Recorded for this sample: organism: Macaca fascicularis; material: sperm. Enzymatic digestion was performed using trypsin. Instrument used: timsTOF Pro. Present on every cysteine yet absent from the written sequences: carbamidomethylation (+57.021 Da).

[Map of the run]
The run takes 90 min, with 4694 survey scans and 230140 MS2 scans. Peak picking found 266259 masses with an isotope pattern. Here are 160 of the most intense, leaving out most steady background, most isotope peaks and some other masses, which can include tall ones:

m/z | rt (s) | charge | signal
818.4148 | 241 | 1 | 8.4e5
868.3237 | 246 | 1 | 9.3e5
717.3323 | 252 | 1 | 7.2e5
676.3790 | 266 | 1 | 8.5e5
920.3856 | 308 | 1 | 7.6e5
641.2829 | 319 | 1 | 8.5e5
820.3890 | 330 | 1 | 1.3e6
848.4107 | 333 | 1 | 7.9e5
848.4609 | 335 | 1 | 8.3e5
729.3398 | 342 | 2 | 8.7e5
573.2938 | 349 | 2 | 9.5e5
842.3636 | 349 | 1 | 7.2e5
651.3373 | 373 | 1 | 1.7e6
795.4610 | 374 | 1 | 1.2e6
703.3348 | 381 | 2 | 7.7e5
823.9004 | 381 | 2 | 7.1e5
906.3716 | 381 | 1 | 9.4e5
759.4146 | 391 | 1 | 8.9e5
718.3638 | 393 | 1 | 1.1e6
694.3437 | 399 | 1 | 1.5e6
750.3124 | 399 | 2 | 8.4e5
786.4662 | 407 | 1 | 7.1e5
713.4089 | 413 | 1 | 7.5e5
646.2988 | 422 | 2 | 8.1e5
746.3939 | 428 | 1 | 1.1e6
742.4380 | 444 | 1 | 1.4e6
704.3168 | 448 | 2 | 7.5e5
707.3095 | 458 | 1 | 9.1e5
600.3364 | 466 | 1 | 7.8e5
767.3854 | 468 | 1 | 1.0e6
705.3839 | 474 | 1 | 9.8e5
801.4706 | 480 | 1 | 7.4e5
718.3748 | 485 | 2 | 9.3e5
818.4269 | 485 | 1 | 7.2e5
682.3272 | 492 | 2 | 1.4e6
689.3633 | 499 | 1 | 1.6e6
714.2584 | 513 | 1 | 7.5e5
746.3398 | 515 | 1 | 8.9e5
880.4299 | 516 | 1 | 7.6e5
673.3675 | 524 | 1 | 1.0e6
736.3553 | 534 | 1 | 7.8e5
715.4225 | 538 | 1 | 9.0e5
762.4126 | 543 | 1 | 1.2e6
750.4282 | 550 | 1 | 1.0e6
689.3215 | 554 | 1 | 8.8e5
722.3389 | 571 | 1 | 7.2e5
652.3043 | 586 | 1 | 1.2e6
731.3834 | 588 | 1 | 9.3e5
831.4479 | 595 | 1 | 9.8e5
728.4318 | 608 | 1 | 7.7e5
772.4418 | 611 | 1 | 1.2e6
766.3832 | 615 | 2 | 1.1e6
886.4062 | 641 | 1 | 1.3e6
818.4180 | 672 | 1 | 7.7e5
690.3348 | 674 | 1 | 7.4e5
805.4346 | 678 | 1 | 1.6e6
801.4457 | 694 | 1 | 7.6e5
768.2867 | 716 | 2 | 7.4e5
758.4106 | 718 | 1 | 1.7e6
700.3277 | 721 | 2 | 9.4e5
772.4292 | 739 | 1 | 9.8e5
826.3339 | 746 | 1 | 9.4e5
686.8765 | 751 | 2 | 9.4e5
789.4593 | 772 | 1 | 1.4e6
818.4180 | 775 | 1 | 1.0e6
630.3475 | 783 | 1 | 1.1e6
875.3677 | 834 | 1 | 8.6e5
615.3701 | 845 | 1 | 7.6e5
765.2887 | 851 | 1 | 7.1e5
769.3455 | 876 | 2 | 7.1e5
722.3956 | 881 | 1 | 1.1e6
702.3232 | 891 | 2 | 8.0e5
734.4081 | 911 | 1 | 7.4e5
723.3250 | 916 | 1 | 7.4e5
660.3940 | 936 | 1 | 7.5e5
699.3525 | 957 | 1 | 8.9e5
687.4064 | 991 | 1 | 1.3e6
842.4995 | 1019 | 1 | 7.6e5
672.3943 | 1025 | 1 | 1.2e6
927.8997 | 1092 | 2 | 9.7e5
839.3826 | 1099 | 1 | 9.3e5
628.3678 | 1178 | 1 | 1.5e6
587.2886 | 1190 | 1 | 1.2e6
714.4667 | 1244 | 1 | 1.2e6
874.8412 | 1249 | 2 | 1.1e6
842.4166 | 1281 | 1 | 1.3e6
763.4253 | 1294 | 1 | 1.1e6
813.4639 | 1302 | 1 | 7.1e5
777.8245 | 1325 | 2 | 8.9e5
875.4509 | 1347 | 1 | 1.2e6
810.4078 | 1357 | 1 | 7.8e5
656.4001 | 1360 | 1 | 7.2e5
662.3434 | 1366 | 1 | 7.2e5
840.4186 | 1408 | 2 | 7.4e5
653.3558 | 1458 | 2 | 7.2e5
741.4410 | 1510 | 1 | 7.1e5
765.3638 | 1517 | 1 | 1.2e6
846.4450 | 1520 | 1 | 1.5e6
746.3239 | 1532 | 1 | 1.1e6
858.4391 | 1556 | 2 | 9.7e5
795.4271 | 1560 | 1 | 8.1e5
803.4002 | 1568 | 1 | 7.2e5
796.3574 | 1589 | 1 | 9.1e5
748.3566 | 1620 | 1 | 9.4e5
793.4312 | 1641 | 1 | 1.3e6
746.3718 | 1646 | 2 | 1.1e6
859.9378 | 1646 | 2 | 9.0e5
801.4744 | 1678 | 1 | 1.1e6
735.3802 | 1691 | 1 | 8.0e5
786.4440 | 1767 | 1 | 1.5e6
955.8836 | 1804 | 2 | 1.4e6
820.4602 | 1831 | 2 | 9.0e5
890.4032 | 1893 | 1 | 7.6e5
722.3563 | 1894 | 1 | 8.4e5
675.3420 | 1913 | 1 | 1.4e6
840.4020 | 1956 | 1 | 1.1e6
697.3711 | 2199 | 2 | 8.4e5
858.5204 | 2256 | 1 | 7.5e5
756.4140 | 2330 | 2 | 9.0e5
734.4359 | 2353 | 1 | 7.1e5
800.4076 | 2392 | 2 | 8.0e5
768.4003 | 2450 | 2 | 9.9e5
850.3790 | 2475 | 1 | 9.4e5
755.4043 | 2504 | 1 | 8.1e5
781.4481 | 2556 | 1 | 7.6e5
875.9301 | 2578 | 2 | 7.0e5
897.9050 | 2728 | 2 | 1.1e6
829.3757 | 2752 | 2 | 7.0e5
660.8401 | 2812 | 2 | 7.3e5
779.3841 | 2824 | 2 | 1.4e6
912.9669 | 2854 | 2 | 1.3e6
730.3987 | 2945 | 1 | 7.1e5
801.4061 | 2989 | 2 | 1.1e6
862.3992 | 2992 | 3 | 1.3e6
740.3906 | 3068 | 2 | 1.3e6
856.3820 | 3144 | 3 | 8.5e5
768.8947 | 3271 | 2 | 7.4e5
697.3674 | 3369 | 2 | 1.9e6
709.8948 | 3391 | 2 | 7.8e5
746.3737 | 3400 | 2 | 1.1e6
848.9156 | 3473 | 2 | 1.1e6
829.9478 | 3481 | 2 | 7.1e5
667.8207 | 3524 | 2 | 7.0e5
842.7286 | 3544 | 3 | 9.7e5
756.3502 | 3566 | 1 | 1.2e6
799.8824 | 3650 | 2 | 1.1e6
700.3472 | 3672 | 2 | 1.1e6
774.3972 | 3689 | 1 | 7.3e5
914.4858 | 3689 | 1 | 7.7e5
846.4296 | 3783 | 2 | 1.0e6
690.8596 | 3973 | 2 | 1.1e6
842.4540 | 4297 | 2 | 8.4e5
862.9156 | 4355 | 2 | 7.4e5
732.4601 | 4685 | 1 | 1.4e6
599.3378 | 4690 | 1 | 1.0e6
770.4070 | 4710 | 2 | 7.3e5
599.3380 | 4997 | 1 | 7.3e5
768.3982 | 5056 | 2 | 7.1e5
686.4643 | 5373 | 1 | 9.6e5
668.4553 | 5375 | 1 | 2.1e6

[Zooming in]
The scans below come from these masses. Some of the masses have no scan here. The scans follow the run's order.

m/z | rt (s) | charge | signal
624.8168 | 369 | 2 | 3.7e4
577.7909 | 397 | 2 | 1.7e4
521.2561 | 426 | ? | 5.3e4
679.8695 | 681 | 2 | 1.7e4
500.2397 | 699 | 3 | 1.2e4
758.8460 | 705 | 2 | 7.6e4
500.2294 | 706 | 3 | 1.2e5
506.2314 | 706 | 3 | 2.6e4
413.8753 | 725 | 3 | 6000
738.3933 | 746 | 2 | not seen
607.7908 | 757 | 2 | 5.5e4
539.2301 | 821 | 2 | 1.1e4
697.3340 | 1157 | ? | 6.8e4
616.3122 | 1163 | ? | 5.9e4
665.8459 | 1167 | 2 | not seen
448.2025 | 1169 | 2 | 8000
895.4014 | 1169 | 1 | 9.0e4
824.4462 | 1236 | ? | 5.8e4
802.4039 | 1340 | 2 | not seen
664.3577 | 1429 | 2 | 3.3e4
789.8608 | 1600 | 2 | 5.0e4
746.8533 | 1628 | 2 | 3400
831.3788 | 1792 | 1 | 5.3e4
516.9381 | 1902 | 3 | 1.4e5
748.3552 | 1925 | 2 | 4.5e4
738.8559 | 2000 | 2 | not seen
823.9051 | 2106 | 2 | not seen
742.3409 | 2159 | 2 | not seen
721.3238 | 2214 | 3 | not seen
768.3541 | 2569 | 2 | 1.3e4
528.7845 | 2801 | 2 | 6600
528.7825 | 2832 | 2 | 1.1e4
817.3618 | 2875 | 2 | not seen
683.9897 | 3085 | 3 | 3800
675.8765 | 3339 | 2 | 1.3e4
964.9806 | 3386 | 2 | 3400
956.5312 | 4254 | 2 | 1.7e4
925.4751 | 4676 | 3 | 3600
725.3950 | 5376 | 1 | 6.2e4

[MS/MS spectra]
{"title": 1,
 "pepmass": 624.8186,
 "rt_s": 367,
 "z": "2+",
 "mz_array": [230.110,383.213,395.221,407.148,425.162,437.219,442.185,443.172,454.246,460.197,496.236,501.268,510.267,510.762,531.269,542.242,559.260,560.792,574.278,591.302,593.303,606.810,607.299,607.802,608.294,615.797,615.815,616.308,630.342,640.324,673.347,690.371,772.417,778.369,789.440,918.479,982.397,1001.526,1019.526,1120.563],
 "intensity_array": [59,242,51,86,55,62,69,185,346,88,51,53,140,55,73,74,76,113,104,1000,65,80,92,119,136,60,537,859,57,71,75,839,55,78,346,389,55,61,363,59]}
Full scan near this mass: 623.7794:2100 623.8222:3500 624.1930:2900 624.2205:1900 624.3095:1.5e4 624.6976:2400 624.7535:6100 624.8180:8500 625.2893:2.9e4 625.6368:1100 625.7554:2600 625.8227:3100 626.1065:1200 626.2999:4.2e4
Putative peptide: QTTEVVHAHAR (very high)
Peak labels: 230.11 = b2; 383.21 = y3; 395.22 = y7++; 437.22 = y4-NH3; 442.19 = b4-H2O; 443.17 = b4-NH3; 454.25 = y4; 460.20 = b4; 501.27 = y9-H2O++; 510.27 = y9++; 531.27 = a5; 542.24 = b5-NH3; 559.26 = b5; 560.79 = y10++; 574.28 = y5-NH3; 591.30 = y5; 615.82 = p-H2O++; 616.31 = p-NH3++; 640.32 = b6-H2O; 673.35 = y6-NH3; 690.37 = y6; 772.42 = y7-NH3; 778.37 = b7-NH3; 789.44 = y7; 918.48 = y8; 1001.53 = y9-H2O; 1019.53 = y9; 1120.56 = y10

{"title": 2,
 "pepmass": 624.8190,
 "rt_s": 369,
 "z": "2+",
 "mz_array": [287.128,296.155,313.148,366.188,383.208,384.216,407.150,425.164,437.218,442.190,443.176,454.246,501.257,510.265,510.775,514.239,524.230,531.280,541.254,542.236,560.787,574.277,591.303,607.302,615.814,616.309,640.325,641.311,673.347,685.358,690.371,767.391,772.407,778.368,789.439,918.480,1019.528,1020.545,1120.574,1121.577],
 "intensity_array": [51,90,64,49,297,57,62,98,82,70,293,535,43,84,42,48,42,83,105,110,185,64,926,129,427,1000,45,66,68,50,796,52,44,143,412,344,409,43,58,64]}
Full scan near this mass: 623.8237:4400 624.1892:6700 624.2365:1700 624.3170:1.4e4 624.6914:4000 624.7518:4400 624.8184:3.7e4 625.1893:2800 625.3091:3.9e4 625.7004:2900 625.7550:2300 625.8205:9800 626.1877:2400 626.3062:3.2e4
Same precursor as scan 1 and at about the same time. The peaks in common include scan 1's y5, y6, y7, y8, y9, y9++, y10 and y10++.
Putative peptide: QTTEVVHAHAR (very high)
Peak labels: 296.16 = y5++; 313.15 = b3-H2O; 366.19 = y3-NH3; 383.21 = y3; 437.22 = y4-NH3; 442.19 = b4-H2O; 443.18 = b4-NH3; 454.25 = y4; 501.26 = y9-H2O++; 510.27 = y9++; 541.25 = b5-H2O; 542.24 = b5-NH3; 560.79 = y10++; 574.28 = y5-NH3; 591.30 = y5; 615.81 = p-H2O++; 616.31 = p-NH3++; 640.33 = b6-H2O; 641.31 = b6-NH3; 673.35 = y6-NH3; 690.37 = y6; 772.41 = y7-NH3; 778.37 = b7-NH3; 789.44 = y7; 918.48 = y8; 1019.53 = y9; 1120.57 = y10; 1121.58 = y10 isotope

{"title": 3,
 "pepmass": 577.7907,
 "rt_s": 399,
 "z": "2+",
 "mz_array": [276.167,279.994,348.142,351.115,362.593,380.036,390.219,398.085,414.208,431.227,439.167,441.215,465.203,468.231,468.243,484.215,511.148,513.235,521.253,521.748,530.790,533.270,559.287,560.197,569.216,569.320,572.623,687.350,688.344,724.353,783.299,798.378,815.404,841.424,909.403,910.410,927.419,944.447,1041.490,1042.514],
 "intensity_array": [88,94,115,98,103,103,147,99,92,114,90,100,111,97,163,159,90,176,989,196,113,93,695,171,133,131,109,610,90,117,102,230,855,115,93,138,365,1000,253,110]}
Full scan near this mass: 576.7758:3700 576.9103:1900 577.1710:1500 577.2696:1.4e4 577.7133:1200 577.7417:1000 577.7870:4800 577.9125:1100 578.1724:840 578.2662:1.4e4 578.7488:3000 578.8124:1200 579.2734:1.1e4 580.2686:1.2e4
Putative peptide: LPEQQQQQR (very high)
Peak labels: 414.21 = y3-NH3; 431.23 = y3; 468.24 = b4; 513.24 = int. QQQQ; 521.25 = y8++; 559.29 = y4; 687.35 = y5; 724.35 = b6; 798.38 = y6-NH3; 815.40 = y6; 927.42 = y7-NH3; 944.45 = y7; 1041.49 = y8

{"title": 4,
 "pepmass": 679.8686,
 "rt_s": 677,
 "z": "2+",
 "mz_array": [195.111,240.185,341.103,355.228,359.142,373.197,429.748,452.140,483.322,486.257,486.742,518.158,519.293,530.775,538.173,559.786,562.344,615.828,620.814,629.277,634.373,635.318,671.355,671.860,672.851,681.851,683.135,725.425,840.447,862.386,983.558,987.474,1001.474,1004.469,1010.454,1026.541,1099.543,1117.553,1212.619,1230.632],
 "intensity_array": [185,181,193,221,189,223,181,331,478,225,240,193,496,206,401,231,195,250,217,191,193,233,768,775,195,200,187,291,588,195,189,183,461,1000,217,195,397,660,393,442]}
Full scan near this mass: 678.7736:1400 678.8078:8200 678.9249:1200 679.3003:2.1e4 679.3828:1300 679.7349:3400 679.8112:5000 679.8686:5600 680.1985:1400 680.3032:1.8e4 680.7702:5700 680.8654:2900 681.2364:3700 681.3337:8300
Putative peptide: KLIQNQDCVLK (very high)
Peak labels: 355.23 = int. LIQ; 483.32 = b4; 518.16 = int. NQDC; 519.29 = y4; 615.83 = y10++; 671.36 = p-NH3++; 671.86 = p-NH3++ isotope; 725.43 = b6; 840.45 = b7; 1004.47 = y8; 1099.54 = b9; 1117.55 = y9; 1212.62 = b10; 1230.63 = y10

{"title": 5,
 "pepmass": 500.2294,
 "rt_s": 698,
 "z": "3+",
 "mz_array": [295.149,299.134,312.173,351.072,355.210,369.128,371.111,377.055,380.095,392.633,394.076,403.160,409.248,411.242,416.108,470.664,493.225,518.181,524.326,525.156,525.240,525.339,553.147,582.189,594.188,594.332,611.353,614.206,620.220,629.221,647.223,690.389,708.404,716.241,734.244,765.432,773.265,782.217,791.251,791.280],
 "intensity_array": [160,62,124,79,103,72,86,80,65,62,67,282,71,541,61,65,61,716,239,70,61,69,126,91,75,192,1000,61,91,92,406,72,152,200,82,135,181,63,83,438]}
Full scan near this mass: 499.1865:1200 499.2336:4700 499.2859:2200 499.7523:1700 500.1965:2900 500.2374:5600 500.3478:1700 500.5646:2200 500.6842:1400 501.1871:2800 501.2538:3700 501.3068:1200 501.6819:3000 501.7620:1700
Putative peptide: QEYDE[-18.0106]SGPSIVHR (very low) / QEYDES[-18.0106]GPSIVHR (very low) / QEYD[-18.0106]ESGPSIVHR (very low) / QE[-18.0106]YDESGPSIVHR (very low)
The doubt is over which residue is modified.
Peak labels for the first candidate: 295.15 = y2-NH3; 312.17 = y2; 403.16 = b3-H2O; 411.24 = y3; 518.18 = b4-H2O; 524.33 = y4; 594.33 = y5-NH3; 611.35 = y5; 629.22 = b5-H2O; 647.22 = b5; 690.39 = y6-H2O; 708.40 = y6; 716.24 = b6-H2O; 734.24 = b6; 765.43 = y7; 773.27 = b7-H2O; 791.28 = b7

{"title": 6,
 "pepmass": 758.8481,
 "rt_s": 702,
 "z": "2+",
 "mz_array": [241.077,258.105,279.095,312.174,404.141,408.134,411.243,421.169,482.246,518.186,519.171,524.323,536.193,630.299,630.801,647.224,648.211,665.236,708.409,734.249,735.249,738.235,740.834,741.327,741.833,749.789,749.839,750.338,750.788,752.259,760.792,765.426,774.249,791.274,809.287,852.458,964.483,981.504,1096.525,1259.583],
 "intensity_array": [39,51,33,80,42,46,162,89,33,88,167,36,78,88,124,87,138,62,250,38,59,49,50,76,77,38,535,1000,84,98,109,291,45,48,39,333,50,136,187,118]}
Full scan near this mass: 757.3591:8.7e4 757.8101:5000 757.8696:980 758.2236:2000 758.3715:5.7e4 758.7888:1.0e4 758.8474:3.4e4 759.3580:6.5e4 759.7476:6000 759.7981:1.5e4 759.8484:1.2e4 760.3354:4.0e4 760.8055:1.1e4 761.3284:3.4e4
Putative peptide: QEYDESGPSIVHR (very high)
Peak labels: 241.08 = b2-NH3; 258.11 = b2; 279.10 = int. YD; 312.17 = y2; 404.14 = b3-NH3; 408.13 = int. EYD; 411.24 = y3; 421.17 = b3; 482.25 = y9-H2O++; 518.19 = b4-H2O; 519.17 = b4-NH3; 524.32 = y4; 536.19 = b4; 630.30 = y11++; 630.80 = y11++ isotope; 647.22 = b5-H2O; 648.21 = b5-NH3; 665.24 = b5; 708.41 = y6; 734.25 = b6-H2O; 735.25 = b6-NH3; 749.84 = p-H2O++; 750.34 = p-NH3++; 752.26 = b6; 765.43 = y7; 791.27 = b7-H2O; 809.29 = b7; 852.46 = y8; 964.48 = y9-NH3; 981.50 = y9; 1096.53 = y10; 1259.58 = y11

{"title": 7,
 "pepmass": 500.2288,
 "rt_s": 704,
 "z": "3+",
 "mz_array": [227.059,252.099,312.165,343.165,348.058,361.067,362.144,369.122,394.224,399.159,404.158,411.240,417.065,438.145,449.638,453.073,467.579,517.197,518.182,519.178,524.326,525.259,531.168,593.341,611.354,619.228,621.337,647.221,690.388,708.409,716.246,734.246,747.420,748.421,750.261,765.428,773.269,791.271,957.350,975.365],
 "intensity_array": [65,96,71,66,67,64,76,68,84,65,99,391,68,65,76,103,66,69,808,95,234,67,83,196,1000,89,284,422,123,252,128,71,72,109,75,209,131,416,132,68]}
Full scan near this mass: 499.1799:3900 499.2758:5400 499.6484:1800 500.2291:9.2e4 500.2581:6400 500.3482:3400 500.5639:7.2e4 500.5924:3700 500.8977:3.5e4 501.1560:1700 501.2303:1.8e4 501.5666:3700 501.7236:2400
Putative peptide: QEYDES[-18.0106]GPSIVHR (very low) / QEYDE[-18.0106]SGPSIVHR (very low) / QEYD[-18.0106]ESGPSIVHR (very low) / QE[-18.0106]YDESGPSIVHR (very low)
The doubt is over which residue is modified.
Peak labels for the first candidate: 411.24 = y3; 518.18 = b4-H2O; 524.33 = y4; 593.34 = y5-H2O; 611.35 = y5; 647.22 = b5-H2O; 690.39 = y6-H2O; 708.41 = y6; 716.25 = b6-H2O; 734.25 = b6; 747.42 = y7-H2O; 765.43 = y7; 773.27 = b7-H2O; 791.27 = b7; 957.35 = b9-H2O; 975.37 = b9

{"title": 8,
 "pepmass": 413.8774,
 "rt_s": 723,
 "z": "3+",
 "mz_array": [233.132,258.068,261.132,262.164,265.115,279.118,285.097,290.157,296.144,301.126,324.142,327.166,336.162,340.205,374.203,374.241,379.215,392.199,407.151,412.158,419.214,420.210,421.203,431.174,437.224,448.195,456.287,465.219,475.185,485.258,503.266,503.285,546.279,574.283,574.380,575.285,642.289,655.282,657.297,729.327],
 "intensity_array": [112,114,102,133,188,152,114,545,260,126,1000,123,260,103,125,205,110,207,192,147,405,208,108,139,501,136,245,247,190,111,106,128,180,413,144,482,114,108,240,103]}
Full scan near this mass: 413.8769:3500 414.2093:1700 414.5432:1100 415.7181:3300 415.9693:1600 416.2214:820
Putative peptide: HWIHYENLK (very high)
Peak labels: 296.14 = a2; 324.14 = b2; 374.24 = y3; 407.15 = int. YEN; 419.21 = b3-H2O; 437.22 = b3; 503.29 = y4; 574.28 = b4

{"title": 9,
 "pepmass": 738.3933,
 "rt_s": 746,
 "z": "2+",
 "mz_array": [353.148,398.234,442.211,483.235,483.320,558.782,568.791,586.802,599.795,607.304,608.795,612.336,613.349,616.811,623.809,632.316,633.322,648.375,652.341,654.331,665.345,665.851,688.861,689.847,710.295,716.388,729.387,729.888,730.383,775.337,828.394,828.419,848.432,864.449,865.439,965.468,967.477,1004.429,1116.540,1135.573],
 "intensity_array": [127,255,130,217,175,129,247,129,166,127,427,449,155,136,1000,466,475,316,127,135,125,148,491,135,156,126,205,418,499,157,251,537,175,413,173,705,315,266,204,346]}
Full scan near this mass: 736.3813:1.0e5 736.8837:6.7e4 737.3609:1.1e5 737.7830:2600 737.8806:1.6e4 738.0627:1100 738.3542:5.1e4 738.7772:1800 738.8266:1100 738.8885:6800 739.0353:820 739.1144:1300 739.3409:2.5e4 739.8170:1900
Putative peptide: VIQGIHTDHNTLK (very high)
Peak labels: 398.23 = b4; 483.24 = y8++; 599.80 = b11-H2O++; 608.80 = b11++; 612.34 = y5; 623.81 = y11-NH3++; 632.32 = y11++; 648.38 = b6; 665.35 = b12++; 665.85 = b12++ isotope; 688.86 = y12++; 729.39 = p-H2O++; 729.89 = p-NH3++; 730.38 = p-NH3++ isotope; 828.42 = y7; 864.45 = b8; 965.47 = y8; 1135.57 = y10

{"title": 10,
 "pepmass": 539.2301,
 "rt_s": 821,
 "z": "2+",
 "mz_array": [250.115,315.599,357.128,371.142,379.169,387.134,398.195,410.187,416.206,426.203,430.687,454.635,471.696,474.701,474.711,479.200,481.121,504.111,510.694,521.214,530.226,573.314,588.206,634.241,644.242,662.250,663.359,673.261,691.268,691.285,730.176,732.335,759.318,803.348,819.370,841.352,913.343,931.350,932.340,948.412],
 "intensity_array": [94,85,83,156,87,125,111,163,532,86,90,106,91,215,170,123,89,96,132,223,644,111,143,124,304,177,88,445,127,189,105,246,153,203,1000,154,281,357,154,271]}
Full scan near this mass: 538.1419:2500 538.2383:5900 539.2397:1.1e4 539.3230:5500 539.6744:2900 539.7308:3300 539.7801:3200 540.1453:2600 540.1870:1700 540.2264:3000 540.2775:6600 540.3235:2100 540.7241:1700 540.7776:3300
Putative peptide: EESCRPGDK (very high)
Peak labels: 398.20 = y4-H2O; 410.19 = y7++; 416.21 = y4; 426.20 = int. RPGD; 474.71 = y8++; 530.23 = p-H2O++; 644.24 = b5-H2O; 662.25 = b5; 732.34 = y6; 759.32 = b6; 819.37 = y7; 913.34 = b8-H2O; 931.35 = b8; 948.41 = y8

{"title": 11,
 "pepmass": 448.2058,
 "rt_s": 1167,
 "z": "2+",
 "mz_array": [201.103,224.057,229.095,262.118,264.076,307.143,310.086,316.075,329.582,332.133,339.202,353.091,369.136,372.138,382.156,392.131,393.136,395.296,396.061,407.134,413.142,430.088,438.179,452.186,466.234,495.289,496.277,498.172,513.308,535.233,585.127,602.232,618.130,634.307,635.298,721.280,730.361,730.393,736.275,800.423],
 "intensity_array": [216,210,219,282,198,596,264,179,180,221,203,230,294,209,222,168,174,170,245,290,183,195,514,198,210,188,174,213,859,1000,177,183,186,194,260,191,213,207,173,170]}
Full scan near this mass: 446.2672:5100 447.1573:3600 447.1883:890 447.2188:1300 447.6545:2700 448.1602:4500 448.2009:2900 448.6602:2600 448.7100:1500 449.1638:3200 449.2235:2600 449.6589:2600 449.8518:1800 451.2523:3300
Putative peptide: FNVPMCK (high)
Peak labels: 262.12 = b2; 307.14 = y2; 438.18 = y3; 535.23 = y4; 634.31 = y5

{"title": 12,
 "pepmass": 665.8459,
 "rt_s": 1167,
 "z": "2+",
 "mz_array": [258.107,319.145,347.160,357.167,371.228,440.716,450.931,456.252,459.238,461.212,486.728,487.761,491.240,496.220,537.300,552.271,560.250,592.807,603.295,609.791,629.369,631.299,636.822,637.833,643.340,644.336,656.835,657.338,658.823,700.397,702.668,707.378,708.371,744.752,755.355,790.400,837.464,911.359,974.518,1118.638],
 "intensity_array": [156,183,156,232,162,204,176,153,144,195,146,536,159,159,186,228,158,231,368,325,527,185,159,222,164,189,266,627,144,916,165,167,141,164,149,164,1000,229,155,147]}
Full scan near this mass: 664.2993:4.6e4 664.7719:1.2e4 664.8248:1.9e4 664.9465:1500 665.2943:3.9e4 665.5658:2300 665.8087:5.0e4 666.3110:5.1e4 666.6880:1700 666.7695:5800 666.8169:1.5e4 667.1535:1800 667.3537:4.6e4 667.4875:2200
Putative peptide: GAEVHHAQTKPR (high)
Peak labels: 258.11 = b3; 487.76 = y8++; 537.30 = y9++; 592.81 = y10-H2O++; 603.30 = a6; 629.37 = y5; 631.30 = b6; 656.84 = p-H2O++; 657.34 = p-NH3++; 700.40 = y6; 837.46 = y7; 974.52 = y8

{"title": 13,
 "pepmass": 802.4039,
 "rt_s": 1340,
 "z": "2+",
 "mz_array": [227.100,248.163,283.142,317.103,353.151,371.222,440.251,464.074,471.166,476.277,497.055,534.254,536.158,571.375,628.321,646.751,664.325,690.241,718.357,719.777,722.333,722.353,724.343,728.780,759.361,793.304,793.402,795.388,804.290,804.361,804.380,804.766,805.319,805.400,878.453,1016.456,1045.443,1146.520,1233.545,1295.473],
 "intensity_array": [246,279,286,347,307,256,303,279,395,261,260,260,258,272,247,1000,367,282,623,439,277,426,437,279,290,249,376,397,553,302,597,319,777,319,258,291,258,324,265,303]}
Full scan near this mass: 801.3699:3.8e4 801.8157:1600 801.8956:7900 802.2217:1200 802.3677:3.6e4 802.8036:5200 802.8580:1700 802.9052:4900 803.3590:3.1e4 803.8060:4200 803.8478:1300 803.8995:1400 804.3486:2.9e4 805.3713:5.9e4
Putative peptide: KELEQMCNPIITK (high)
Peak labels: 371.22 = b3; 571.38 = y5; 628.32 = b5; 759.36 = b6; 793.40 = p-H2O++

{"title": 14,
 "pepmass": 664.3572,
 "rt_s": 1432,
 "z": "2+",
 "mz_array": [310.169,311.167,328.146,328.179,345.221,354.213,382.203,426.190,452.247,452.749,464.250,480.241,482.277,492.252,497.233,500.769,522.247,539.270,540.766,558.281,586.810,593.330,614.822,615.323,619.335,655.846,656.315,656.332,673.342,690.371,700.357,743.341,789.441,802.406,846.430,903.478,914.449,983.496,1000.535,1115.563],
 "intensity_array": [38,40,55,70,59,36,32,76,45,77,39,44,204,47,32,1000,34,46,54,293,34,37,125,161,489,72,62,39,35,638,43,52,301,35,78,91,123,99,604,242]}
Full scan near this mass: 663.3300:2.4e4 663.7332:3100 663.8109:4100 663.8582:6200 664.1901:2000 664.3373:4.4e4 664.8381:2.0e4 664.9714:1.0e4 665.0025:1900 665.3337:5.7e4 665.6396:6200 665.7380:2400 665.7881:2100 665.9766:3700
Putative peptide: VLDPNVAHHLGR (very high)
Peak labels: 310.17 = b3-H2O; 311.17 = int. PNV; 328.18 = b3; 345.22 = y3; 382.20 = int. PNVA; 452.25 = y8++; 482.28 = y4; 492.25 = b9++; 500.77 = y9++; 522.25 = b5-NH3; 539.27 = b5; 558.28 = y10++; 614.82 = y11++; 615.32 = y11++ isotope; 619.34 = y5; 655.85 = p-NH3++; 656.32 = int. PNVAHH; 673.34 = y6-NH3; 690.37 = y6; 789.44 = y7; 846.43 = b8; 903.48 = y8; 983.50 = b9; 1000.54 = y9; 1115.56 = y10

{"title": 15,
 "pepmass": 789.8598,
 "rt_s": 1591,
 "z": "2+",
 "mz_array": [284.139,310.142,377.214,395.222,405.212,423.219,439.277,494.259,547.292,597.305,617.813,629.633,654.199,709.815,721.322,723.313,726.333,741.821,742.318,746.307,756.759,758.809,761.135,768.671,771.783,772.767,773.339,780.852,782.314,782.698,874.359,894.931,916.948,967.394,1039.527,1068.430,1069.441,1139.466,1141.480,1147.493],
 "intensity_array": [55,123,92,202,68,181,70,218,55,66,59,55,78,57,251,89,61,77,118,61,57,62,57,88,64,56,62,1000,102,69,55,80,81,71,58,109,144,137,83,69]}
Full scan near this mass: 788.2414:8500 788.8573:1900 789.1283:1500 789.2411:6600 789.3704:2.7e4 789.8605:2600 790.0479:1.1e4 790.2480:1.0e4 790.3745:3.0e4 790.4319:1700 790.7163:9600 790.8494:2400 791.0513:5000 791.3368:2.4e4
Putative peptide: QPTLATDMGTMQER (high)
Peak labels: 310.14 = b3-NH3; 423.22 = b4-NH3; 494.26 = b5-NH3; 721.32 = y6; 780.85 = p-H2O++; 967.39 = y8; 1068.43 = y9; 1069.44 = y9 isotope; 1139.47 = y10; 1147.49 = b11

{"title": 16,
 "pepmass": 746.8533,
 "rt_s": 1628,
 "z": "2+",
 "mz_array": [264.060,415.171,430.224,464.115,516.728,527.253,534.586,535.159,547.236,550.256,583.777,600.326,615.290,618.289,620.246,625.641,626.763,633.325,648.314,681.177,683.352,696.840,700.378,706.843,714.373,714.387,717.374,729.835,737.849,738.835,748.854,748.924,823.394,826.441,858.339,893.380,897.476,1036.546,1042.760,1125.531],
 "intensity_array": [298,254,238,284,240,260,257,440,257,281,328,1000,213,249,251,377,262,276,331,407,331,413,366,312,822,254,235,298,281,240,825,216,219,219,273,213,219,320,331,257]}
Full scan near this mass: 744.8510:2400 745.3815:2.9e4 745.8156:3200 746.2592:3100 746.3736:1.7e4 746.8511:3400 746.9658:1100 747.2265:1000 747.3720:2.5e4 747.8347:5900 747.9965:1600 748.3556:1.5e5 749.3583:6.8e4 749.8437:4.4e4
Putative peptide: M[+15.9949]SCSALLNPNLEK (very low)
Peak labels: 535.16 = b5-H2O; 600.33 = y5; 714.37 = y6; 737.85 = p-H2O++; 893.38 = b8

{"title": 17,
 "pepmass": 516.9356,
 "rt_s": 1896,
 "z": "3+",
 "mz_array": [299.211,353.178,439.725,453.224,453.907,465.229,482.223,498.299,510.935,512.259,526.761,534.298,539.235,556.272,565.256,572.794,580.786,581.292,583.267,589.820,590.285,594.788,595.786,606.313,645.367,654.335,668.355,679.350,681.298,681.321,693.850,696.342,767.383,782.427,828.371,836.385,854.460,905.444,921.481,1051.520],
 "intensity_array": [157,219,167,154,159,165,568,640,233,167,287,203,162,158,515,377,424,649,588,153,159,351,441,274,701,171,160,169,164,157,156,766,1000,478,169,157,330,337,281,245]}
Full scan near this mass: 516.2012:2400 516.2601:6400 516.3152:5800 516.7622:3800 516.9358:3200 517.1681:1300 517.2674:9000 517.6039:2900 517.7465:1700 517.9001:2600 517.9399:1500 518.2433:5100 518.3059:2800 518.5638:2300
Putative peptide: QIEE[-18.0106]TLAHFHLTK (low) / QIE[-18.0106]ETLAHFHLTK (very low) / QIEET[-18.0106]LAHFHLTK (very low)
The doubt is over which residue is modified.
Peak labels for the first candidate: 353.18 = b3-H2O; 482.22 = b4; 498.30 = y4; 510.94 = p-H2O+++; 534.30 = y9++; 565.26 = b5-H2O; 583.27 = b5; 589.82 = y10++; 594.79 = b10++; 645.37 = y5; 654.34 = y11++; 668.36 = a6; 696.34 = b6; 767.38 = b7; 782.43 = y6; 1051.52 = b9

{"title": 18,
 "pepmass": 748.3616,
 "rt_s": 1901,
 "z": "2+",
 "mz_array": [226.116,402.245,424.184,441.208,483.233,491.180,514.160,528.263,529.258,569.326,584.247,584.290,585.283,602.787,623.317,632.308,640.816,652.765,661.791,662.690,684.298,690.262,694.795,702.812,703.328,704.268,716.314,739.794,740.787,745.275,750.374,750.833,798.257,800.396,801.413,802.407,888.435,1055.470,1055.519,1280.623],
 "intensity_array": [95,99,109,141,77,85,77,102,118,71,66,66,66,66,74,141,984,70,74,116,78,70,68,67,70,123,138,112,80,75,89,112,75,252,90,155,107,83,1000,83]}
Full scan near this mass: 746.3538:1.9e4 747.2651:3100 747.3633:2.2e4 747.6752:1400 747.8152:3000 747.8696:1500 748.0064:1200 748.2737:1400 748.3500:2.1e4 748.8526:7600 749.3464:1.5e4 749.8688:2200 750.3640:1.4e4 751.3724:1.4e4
Putative peptide: TNPQPASPWDNLR (moderate)
Peak labels: 226.12 = int. PQ; 402.25 = y3; 424.18 = b4-NH3; 441.21 = b4; 528.26 = y9++; 632.31 = y11-NH3++; 640.82 = y11++; 800.40 = y6; 1055.52 = y9; 1280.62 = y11

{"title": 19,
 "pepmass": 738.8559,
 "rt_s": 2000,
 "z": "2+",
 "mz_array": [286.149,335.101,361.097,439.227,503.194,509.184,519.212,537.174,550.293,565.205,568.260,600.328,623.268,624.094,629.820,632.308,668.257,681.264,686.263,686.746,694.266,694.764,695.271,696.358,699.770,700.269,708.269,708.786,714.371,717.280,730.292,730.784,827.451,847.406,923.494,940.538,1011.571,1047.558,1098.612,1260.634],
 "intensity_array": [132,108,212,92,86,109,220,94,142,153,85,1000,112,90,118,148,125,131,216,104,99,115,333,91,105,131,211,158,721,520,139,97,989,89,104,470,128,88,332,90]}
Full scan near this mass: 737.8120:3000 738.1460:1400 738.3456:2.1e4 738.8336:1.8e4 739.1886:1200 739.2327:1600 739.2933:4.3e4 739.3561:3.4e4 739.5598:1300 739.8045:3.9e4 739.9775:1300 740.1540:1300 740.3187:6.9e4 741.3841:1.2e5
Putative peptide: MSCSALLNPNLEK (very high)
Peak labels: 335.10 = int. SCS; 361.10 = b3-H2O; 439.23 = int. LNPN; 537.17 = b5; 600.33 = y5; 629.82 = y11++; 696.36 = y6-H2O; 714.37 = y6; 827.45 = y7; 940.54 = y8; 1011.57 = y9; 1098.61 = y10

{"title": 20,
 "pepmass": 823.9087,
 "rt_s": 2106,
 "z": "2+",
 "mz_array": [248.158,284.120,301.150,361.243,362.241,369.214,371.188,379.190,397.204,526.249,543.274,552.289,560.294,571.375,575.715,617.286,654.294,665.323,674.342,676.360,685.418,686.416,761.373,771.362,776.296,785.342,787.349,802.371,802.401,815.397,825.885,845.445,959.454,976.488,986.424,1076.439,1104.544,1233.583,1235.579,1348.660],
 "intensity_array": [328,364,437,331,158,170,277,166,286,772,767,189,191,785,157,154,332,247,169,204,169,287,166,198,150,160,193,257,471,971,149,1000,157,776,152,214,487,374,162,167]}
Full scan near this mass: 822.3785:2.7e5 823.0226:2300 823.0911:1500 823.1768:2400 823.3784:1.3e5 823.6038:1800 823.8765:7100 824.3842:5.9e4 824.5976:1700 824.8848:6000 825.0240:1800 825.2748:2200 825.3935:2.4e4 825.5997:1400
Putative peptide: K[+43.0058]ELEQMCNPIITK (high) / [+43.0058]-KELEQMCNPIITK (very low)
The doubt is over which residue is modified.
Peak labels for the first candidate: 248.16 = y2; 284.12 = b2-NH3; 301.15 = b2; 361.24 = y3; 371.19 = int. LEQ; 397.20 = b3-NH3; 526.25 = b4-NH3; 543.27 = b4; 571.38 = y5; 665.32 = y11-NH3++; 685.42 = y6; 785.34 = b6-NH3; 802.37 = b6; 815.40 = p-NH3++; 845.45 = y7; 959.45 = y8-NH3; 976.49 = y8; 1076.44 = b8; 1104.54 = y9; 1233.58 = y10

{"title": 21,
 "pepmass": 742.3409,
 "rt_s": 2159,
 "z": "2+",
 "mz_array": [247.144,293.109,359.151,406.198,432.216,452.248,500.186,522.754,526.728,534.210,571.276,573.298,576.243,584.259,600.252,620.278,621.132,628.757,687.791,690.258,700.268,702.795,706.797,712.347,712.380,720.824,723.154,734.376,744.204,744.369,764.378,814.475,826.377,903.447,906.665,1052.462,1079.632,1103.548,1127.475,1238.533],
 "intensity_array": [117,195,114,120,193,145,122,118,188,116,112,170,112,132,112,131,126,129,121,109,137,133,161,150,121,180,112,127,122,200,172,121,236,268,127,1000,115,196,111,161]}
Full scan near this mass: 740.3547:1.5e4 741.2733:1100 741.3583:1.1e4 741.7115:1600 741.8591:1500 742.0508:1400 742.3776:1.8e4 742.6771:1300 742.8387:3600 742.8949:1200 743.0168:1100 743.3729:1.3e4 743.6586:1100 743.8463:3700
Putative peptide: VFANPEDCVTFGK (high)
Peak labels: 247.14 = b2; 432.22 = b4; 452.25 = y4; 526.73 = y9++; 826.38 = y7; 1052.46 = y9

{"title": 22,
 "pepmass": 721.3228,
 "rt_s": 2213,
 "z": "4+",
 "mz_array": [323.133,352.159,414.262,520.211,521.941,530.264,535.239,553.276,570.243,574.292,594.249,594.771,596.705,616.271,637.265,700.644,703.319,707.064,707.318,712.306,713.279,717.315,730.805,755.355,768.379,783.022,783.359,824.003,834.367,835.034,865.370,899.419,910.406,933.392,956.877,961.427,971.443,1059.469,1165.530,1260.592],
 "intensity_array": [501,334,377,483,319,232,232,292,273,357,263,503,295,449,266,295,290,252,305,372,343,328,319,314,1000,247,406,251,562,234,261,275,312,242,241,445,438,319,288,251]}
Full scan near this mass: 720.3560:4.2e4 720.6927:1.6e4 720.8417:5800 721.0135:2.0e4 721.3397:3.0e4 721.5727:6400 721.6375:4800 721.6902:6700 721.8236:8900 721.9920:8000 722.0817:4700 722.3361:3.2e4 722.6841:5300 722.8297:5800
Putative peptide: GPN[-17.0265]GASAGVAAQHSQCFAAWYGHCPGLK (very low)
Peak labels: 520.21 = b7-H2O; 574.29 = y5; 594.77 = b14++; 768.38 = y7; 1059.47 = y18++

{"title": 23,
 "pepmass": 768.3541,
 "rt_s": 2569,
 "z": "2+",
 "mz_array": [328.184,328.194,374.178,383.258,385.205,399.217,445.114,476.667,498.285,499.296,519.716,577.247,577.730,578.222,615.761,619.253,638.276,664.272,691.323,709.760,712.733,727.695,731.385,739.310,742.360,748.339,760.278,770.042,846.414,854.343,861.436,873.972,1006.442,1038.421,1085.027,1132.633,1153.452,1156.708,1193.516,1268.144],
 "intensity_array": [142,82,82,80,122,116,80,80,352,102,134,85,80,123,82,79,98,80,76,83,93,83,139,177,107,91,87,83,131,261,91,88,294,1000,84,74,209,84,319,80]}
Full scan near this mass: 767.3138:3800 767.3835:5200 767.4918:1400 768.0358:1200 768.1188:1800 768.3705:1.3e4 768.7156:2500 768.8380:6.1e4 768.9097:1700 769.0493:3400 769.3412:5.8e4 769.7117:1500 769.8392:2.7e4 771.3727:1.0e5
Putative peptide: AVVLDPSN[+0.9840]GFNMDR (moderate)
Peak labels: 328.18 = int. VLD; 383.26 = b4; 498.29 = b5; 519.72 = y9++; 664.27 = y5-H2O; 739.31 = y6; 854.34 = y7; 1038.42 = y9; 1153.45 = y10

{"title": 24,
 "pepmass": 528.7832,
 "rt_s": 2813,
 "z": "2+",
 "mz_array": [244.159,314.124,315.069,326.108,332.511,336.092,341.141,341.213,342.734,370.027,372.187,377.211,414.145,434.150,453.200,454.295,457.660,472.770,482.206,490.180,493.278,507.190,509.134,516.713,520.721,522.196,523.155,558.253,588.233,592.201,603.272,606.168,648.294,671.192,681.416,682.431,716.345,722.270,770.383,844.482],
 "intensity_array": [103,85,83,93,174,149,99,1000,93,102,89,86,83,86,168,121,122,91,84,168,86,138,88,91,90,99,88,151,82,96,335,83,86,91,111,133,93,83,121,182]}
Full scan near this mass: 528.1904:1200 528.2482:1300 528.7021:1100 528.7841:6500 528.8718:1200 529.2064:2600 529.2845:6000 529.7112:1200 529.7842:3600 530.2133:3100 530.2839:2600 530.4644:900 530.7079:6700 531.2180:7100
Putative peptide: DPYNILPPK (very low)
Peak labels: 341.21 = y3; 454.30 = y4; 603.27 = b5; 844.48 = y7

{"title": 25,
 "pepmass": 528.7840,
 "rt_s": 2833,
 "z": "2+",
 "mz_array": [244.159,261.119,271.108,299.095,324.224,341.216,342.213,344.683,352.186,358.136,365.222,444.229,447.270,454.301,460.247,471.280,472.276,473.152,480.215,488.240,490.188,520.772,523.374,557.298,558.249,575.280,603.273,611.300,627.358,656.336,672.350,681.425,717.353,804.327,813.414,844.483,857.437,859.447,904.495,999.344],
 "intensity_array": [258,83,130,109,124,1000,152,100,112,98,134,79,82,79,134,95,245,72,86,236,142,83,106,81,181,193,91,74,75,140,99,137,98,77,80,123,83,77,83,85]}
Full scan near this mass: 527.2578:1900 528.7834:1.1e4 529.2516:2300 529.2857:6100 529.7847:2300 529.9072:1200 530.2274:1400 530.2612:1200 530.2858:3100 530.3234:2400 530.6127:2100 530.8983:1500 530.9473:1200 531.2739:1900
Putative peptide: DPYNILPPK (very high)
Peak labels: 324.22 = int. ILP; 341.22 = y3; 358.14 = b3-H2O; 454.30 = y4; 471.28 = y8++; 490.19 = b4; 575.28 = a5; 603.27 = b5; 681.43 = y6; 813.41 = b7; 844.48 = y7

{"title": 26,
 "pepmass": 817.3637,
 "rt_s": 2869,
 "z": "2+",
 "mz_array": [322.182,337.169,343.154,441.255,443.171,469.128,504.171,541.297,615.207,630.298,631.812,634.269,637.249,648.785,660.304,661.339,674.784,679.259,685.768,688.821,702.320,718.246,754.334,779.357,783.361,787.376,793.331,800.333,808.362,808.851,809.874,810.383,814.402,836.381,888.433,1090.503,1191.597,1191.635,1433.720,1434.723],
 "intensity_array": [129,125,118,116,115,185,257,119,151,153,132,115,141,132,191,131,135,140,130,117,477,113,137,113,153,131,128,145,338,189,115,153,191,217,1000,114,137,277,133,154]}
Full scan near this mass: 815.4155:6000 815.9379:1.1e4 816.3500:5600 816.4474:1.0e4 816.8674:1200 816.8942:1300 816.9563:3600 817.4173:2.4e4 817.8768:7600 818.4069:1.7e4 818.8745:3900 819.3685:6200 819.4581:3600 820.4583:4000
Putative peptide: EMNEELPTHMQFK (low)
Peak labels: 504.17 = b4; 615.21 = b5-H2O; 630.30 = y10++; 808.36 = p-H2O++; 808.85 = p-NH3++; 888.43 = y7

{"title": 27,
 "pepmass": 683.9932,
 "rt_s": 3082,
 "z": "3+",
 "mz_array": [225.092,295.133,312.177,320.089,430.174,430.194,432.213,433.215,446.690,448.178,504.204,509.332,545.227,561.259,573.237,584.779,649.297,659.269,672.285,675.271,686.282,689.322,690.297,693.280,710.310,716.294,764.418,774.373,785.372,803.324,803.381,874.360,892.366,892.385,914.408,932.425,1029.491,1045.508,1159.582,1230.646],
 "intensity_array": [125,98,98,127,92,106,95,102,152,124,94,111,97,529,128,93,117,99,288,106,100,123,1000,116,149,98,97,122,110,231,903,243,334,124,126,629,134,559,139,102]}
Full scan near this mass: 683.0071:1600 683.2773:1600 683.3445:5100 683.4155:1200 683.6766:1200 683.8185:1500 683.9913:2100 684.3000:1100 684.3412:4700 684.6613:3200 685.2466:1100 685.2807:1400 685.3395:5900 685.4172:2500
Putative peptide: SQTMSSAQALLELEEQER (very high)
Peak labels: 430.17 = b4-H2O; 432.21 = y3; 448.18 = b4; 561.26 = y4; 672.29 = y5-H2O; 675.27 = b7-H2O; 690.30 = y5; 693.28 = b7; 785.37 = y6-H2O; 803.32 = b8-H2O; 803.38 = y6; 874.36 = b9-H2O; 892.39 = b9; 914.41 = y7-H2O; 932.43 = y7; 1045.51 = y8

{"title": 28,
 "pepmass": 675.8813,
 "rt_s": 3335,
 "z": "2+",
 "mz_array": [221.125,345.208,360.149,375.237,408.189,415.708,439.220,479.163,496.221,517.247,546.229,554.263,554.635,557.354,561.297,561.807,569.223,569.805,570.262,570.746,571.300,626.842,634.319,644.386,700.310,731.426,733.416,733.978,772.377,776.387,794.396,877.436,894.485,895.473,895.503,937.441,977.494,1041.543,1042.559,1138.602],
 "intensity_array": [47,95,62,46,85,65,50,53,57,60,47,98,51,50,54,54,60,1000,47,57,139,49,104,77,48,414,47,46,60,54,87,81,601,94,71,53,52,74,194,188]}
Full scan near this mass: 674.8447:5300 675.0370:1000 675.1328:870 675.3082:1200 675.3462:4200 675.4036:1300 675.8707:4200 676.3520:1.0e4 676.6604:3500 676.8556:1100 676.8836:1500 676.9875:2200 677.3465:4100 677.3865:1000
Putative peptide: VLPFYSSVLTPK (very high)
Peak labels: 345.21 = y3; 408.19 = int. PFY; 557.35 = y5; 561.30 = y10-NH3++; 569.81 = y10++; 644.39 = y6; 731.43 = y7; 776.39 = b7-H2O; 794.40 = b7; 894.49 = y8; 1041.54 = y9; 1138.60 = y10

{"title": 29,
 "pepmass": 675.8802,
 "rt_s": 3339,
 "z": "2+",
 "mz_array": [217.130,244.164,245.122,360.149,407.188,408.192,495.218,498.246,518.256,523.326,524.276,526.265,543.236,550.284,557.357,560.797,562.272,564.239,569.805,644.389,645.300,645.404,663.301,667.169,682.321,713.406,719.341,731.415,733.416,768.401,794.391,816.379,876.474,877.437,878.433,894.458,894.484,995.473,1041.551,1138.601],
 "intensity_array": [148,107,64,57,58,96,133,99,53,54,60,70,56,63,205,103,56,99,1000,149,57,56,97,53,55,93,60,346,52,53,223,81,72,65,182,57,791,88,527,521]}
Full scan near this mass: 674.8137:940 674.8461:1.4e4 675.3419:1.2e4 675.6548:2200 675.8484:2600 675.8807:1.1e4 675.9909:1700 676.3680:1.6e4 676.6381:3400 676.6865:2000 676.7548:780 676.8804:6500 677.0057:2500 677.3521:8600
Same precursor as scan 28 and at about the same time. Recurring here: scan 28's y5, y6, y7, y8, y9, y10 and y10++.
Putative peptide: VLPFYSSVLTPK (very high)
Peak labels: 244.16 = y2; 495.22 = int. PFYS; 557.36 = y5; 560.80 = y10-H2O++; 569.81 = y10++; 644.39 = y6; 713.41 = y7-H2O; 731.42 = y7; 876.47 = y8-H2O; 894.48 = y8; 1041.55 = y9; 1138.60 = y10

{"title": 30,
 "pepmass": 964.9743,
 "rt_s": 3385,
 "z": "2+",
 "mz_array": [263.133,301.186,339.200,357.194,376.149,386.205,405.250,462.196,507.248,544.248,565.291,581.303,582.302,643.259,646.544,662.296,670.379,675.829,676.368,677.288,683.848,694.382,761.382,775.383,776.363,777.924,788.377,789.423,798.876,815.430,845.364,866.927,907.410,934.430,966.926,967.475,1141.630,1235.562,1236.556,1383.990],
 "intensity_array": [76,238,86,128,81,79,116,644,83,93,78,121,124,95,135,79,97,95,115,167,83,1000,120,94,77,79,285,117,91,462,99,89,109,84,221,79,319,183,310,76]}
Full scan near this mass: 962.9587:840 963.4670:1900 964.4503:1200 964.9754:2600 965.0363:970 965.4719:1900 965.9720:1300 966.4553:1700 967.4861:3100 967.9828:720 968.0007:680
Putative peptide: GGIQPQIPGGYALSQPVSC (low)
Peak labels: 339.20 = int. IQP; 462.20 = y4; 581.30 = b6; 676.37 = b7-H2O; 677.29 = y6; 694.38 = b7; 1235.56 = y12

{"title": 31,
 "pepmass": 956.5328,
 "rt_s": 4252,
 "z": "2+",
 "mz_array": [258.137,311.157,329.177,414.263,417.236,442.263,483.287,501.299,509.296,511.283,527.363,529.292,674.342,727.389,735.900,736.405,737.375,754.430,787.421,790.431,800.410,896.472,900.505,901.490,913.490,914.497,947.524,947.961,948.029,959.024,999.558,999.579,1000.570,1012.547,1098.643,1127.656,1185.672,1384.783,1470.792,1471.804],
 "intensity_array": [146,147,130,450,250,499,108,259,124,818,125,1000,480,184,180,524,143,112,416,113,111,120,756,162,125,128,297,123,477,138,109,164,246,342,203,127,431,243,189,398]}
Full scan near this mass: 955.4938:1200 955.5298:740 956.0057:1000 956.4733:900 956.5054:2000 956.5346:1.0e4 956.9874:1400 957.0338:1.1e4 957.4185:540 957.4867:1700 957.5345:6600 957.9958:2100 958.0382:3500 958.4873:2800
Putative peptide: LGTGLSPTSVVLLQELER (low) / LGTGISPTSVVLLQELER (low)
The I/L forms fit the peaks equally well.
Peak labels for the first candidate: 329.18 = b4; 417.24 = y3; 442.26 = b5; 501.30 = a6; 511.28 = b6-H2O; 529.29 = b6; 674.34 = y5; 727.39 = b8; 735.90 = y13++; 787.42 = y6; 900.51 = y7; 913.49 = b10; 914.50 = b10 isotope; 947.52 = p-H2O++; 948.03 = p-NH3++; 999.58 = y8; 1012.55 = b11; 1098.64 = y9; 1185.67 = y10; 1470.79 = y13

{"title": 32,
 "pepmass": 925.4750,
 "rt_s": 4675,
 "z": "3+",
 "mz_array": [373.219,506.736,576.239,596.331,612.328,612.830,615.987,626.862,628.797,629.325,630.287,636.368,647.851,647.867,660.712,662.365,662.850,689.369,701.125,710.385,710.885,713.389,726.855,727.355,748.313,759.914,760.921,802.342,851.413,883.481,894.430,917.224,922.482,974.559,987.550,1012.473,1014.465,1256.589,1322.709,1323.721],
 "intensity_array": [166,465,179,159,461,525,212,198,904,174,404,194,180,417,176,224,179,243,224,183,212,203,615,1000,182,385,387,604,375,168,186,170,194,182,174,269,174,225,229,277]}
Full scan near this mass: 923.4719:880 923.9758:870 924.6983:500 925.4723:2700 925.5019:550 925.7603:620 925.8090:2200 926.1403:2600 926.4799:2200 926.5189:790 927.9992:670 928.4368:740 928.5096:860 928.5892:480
Putative peptide: unidentified

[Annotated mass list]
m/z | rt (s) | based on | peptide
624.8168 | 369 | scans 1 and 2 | QTTEVVHAHAR
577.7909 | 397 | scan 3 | LPEQQQQQR
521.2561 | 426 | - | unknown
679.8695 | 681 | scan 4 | KLIQNQDCVLK
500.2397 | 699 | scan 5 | QEYDE[-18.0106]SGPSIVHR (site uncertain)
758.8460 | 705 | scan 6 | QEYDESGPSIVHR
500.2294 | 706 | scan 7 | QEYDES[-18.0106]GPSIVHR (site uncertain)
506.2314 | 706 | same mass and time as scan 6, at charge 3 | QEYDESGPSIVHR
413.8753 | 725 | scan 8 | HWIHYENLK
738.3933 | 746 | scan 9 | VIQGIHTDHNTLK
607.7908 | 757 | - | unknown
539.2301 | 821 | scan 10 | EESCRPGDK
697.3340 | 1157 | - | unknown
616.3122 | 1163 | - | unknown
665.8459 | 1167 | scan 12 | GAEVHHAQTKPR
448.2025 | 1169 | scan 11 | FNVPMCK
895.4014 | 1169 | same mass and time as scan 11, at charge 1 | FNVPMCK
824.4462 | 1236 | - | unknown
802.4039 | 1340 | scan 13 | KELEQMCNPIITK
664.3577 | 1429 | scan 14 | VLDPNVAHHLGR
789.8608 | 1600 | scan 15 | QPTLATDMGTMQER
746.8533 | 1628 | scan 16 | M[+15.9949]SCSALLNPNLEK (only a guess)
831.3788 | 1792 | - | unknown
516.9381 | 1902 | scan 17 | QIEE[-18.0106]TLAHFHLTK (site uncertain)
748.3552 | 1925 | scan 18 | TNPQPASPWDNLR (uncertain)
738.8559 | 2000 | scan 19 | MSCSALLNPNLEK
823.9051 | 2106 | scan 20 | K[+43.0058]ELEQMCNPIITK (site uncertain)
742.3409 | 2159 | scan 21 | VFANPEDCVTFGK
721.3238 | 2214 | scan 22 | GPN[-17.0265]GASAGVAAQHSQCFAAWYGHCPGLK (only a guess)
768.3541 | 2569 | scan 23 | AVVLDPSN[+0.9840]GFNMDR (uncertain)
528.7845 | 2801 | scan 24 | DPYNILPPK (only a guess)
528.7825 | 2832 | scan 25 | DPYNILPPK
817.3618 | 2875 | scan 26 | EMNEELPTHMQFK (only a guess)
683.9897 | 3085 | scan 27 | SQTMSSAQALLELEEQER
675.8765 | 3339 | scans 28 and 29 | VLPFYSSVLTPK
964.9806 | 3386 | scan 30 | GGIQPQIPGGYALSQPVSC (uncertain)
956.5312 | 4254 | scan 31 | LGTGLSPTSVVLLQELER (I or L uncertain)
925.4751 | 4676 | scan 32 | unknown
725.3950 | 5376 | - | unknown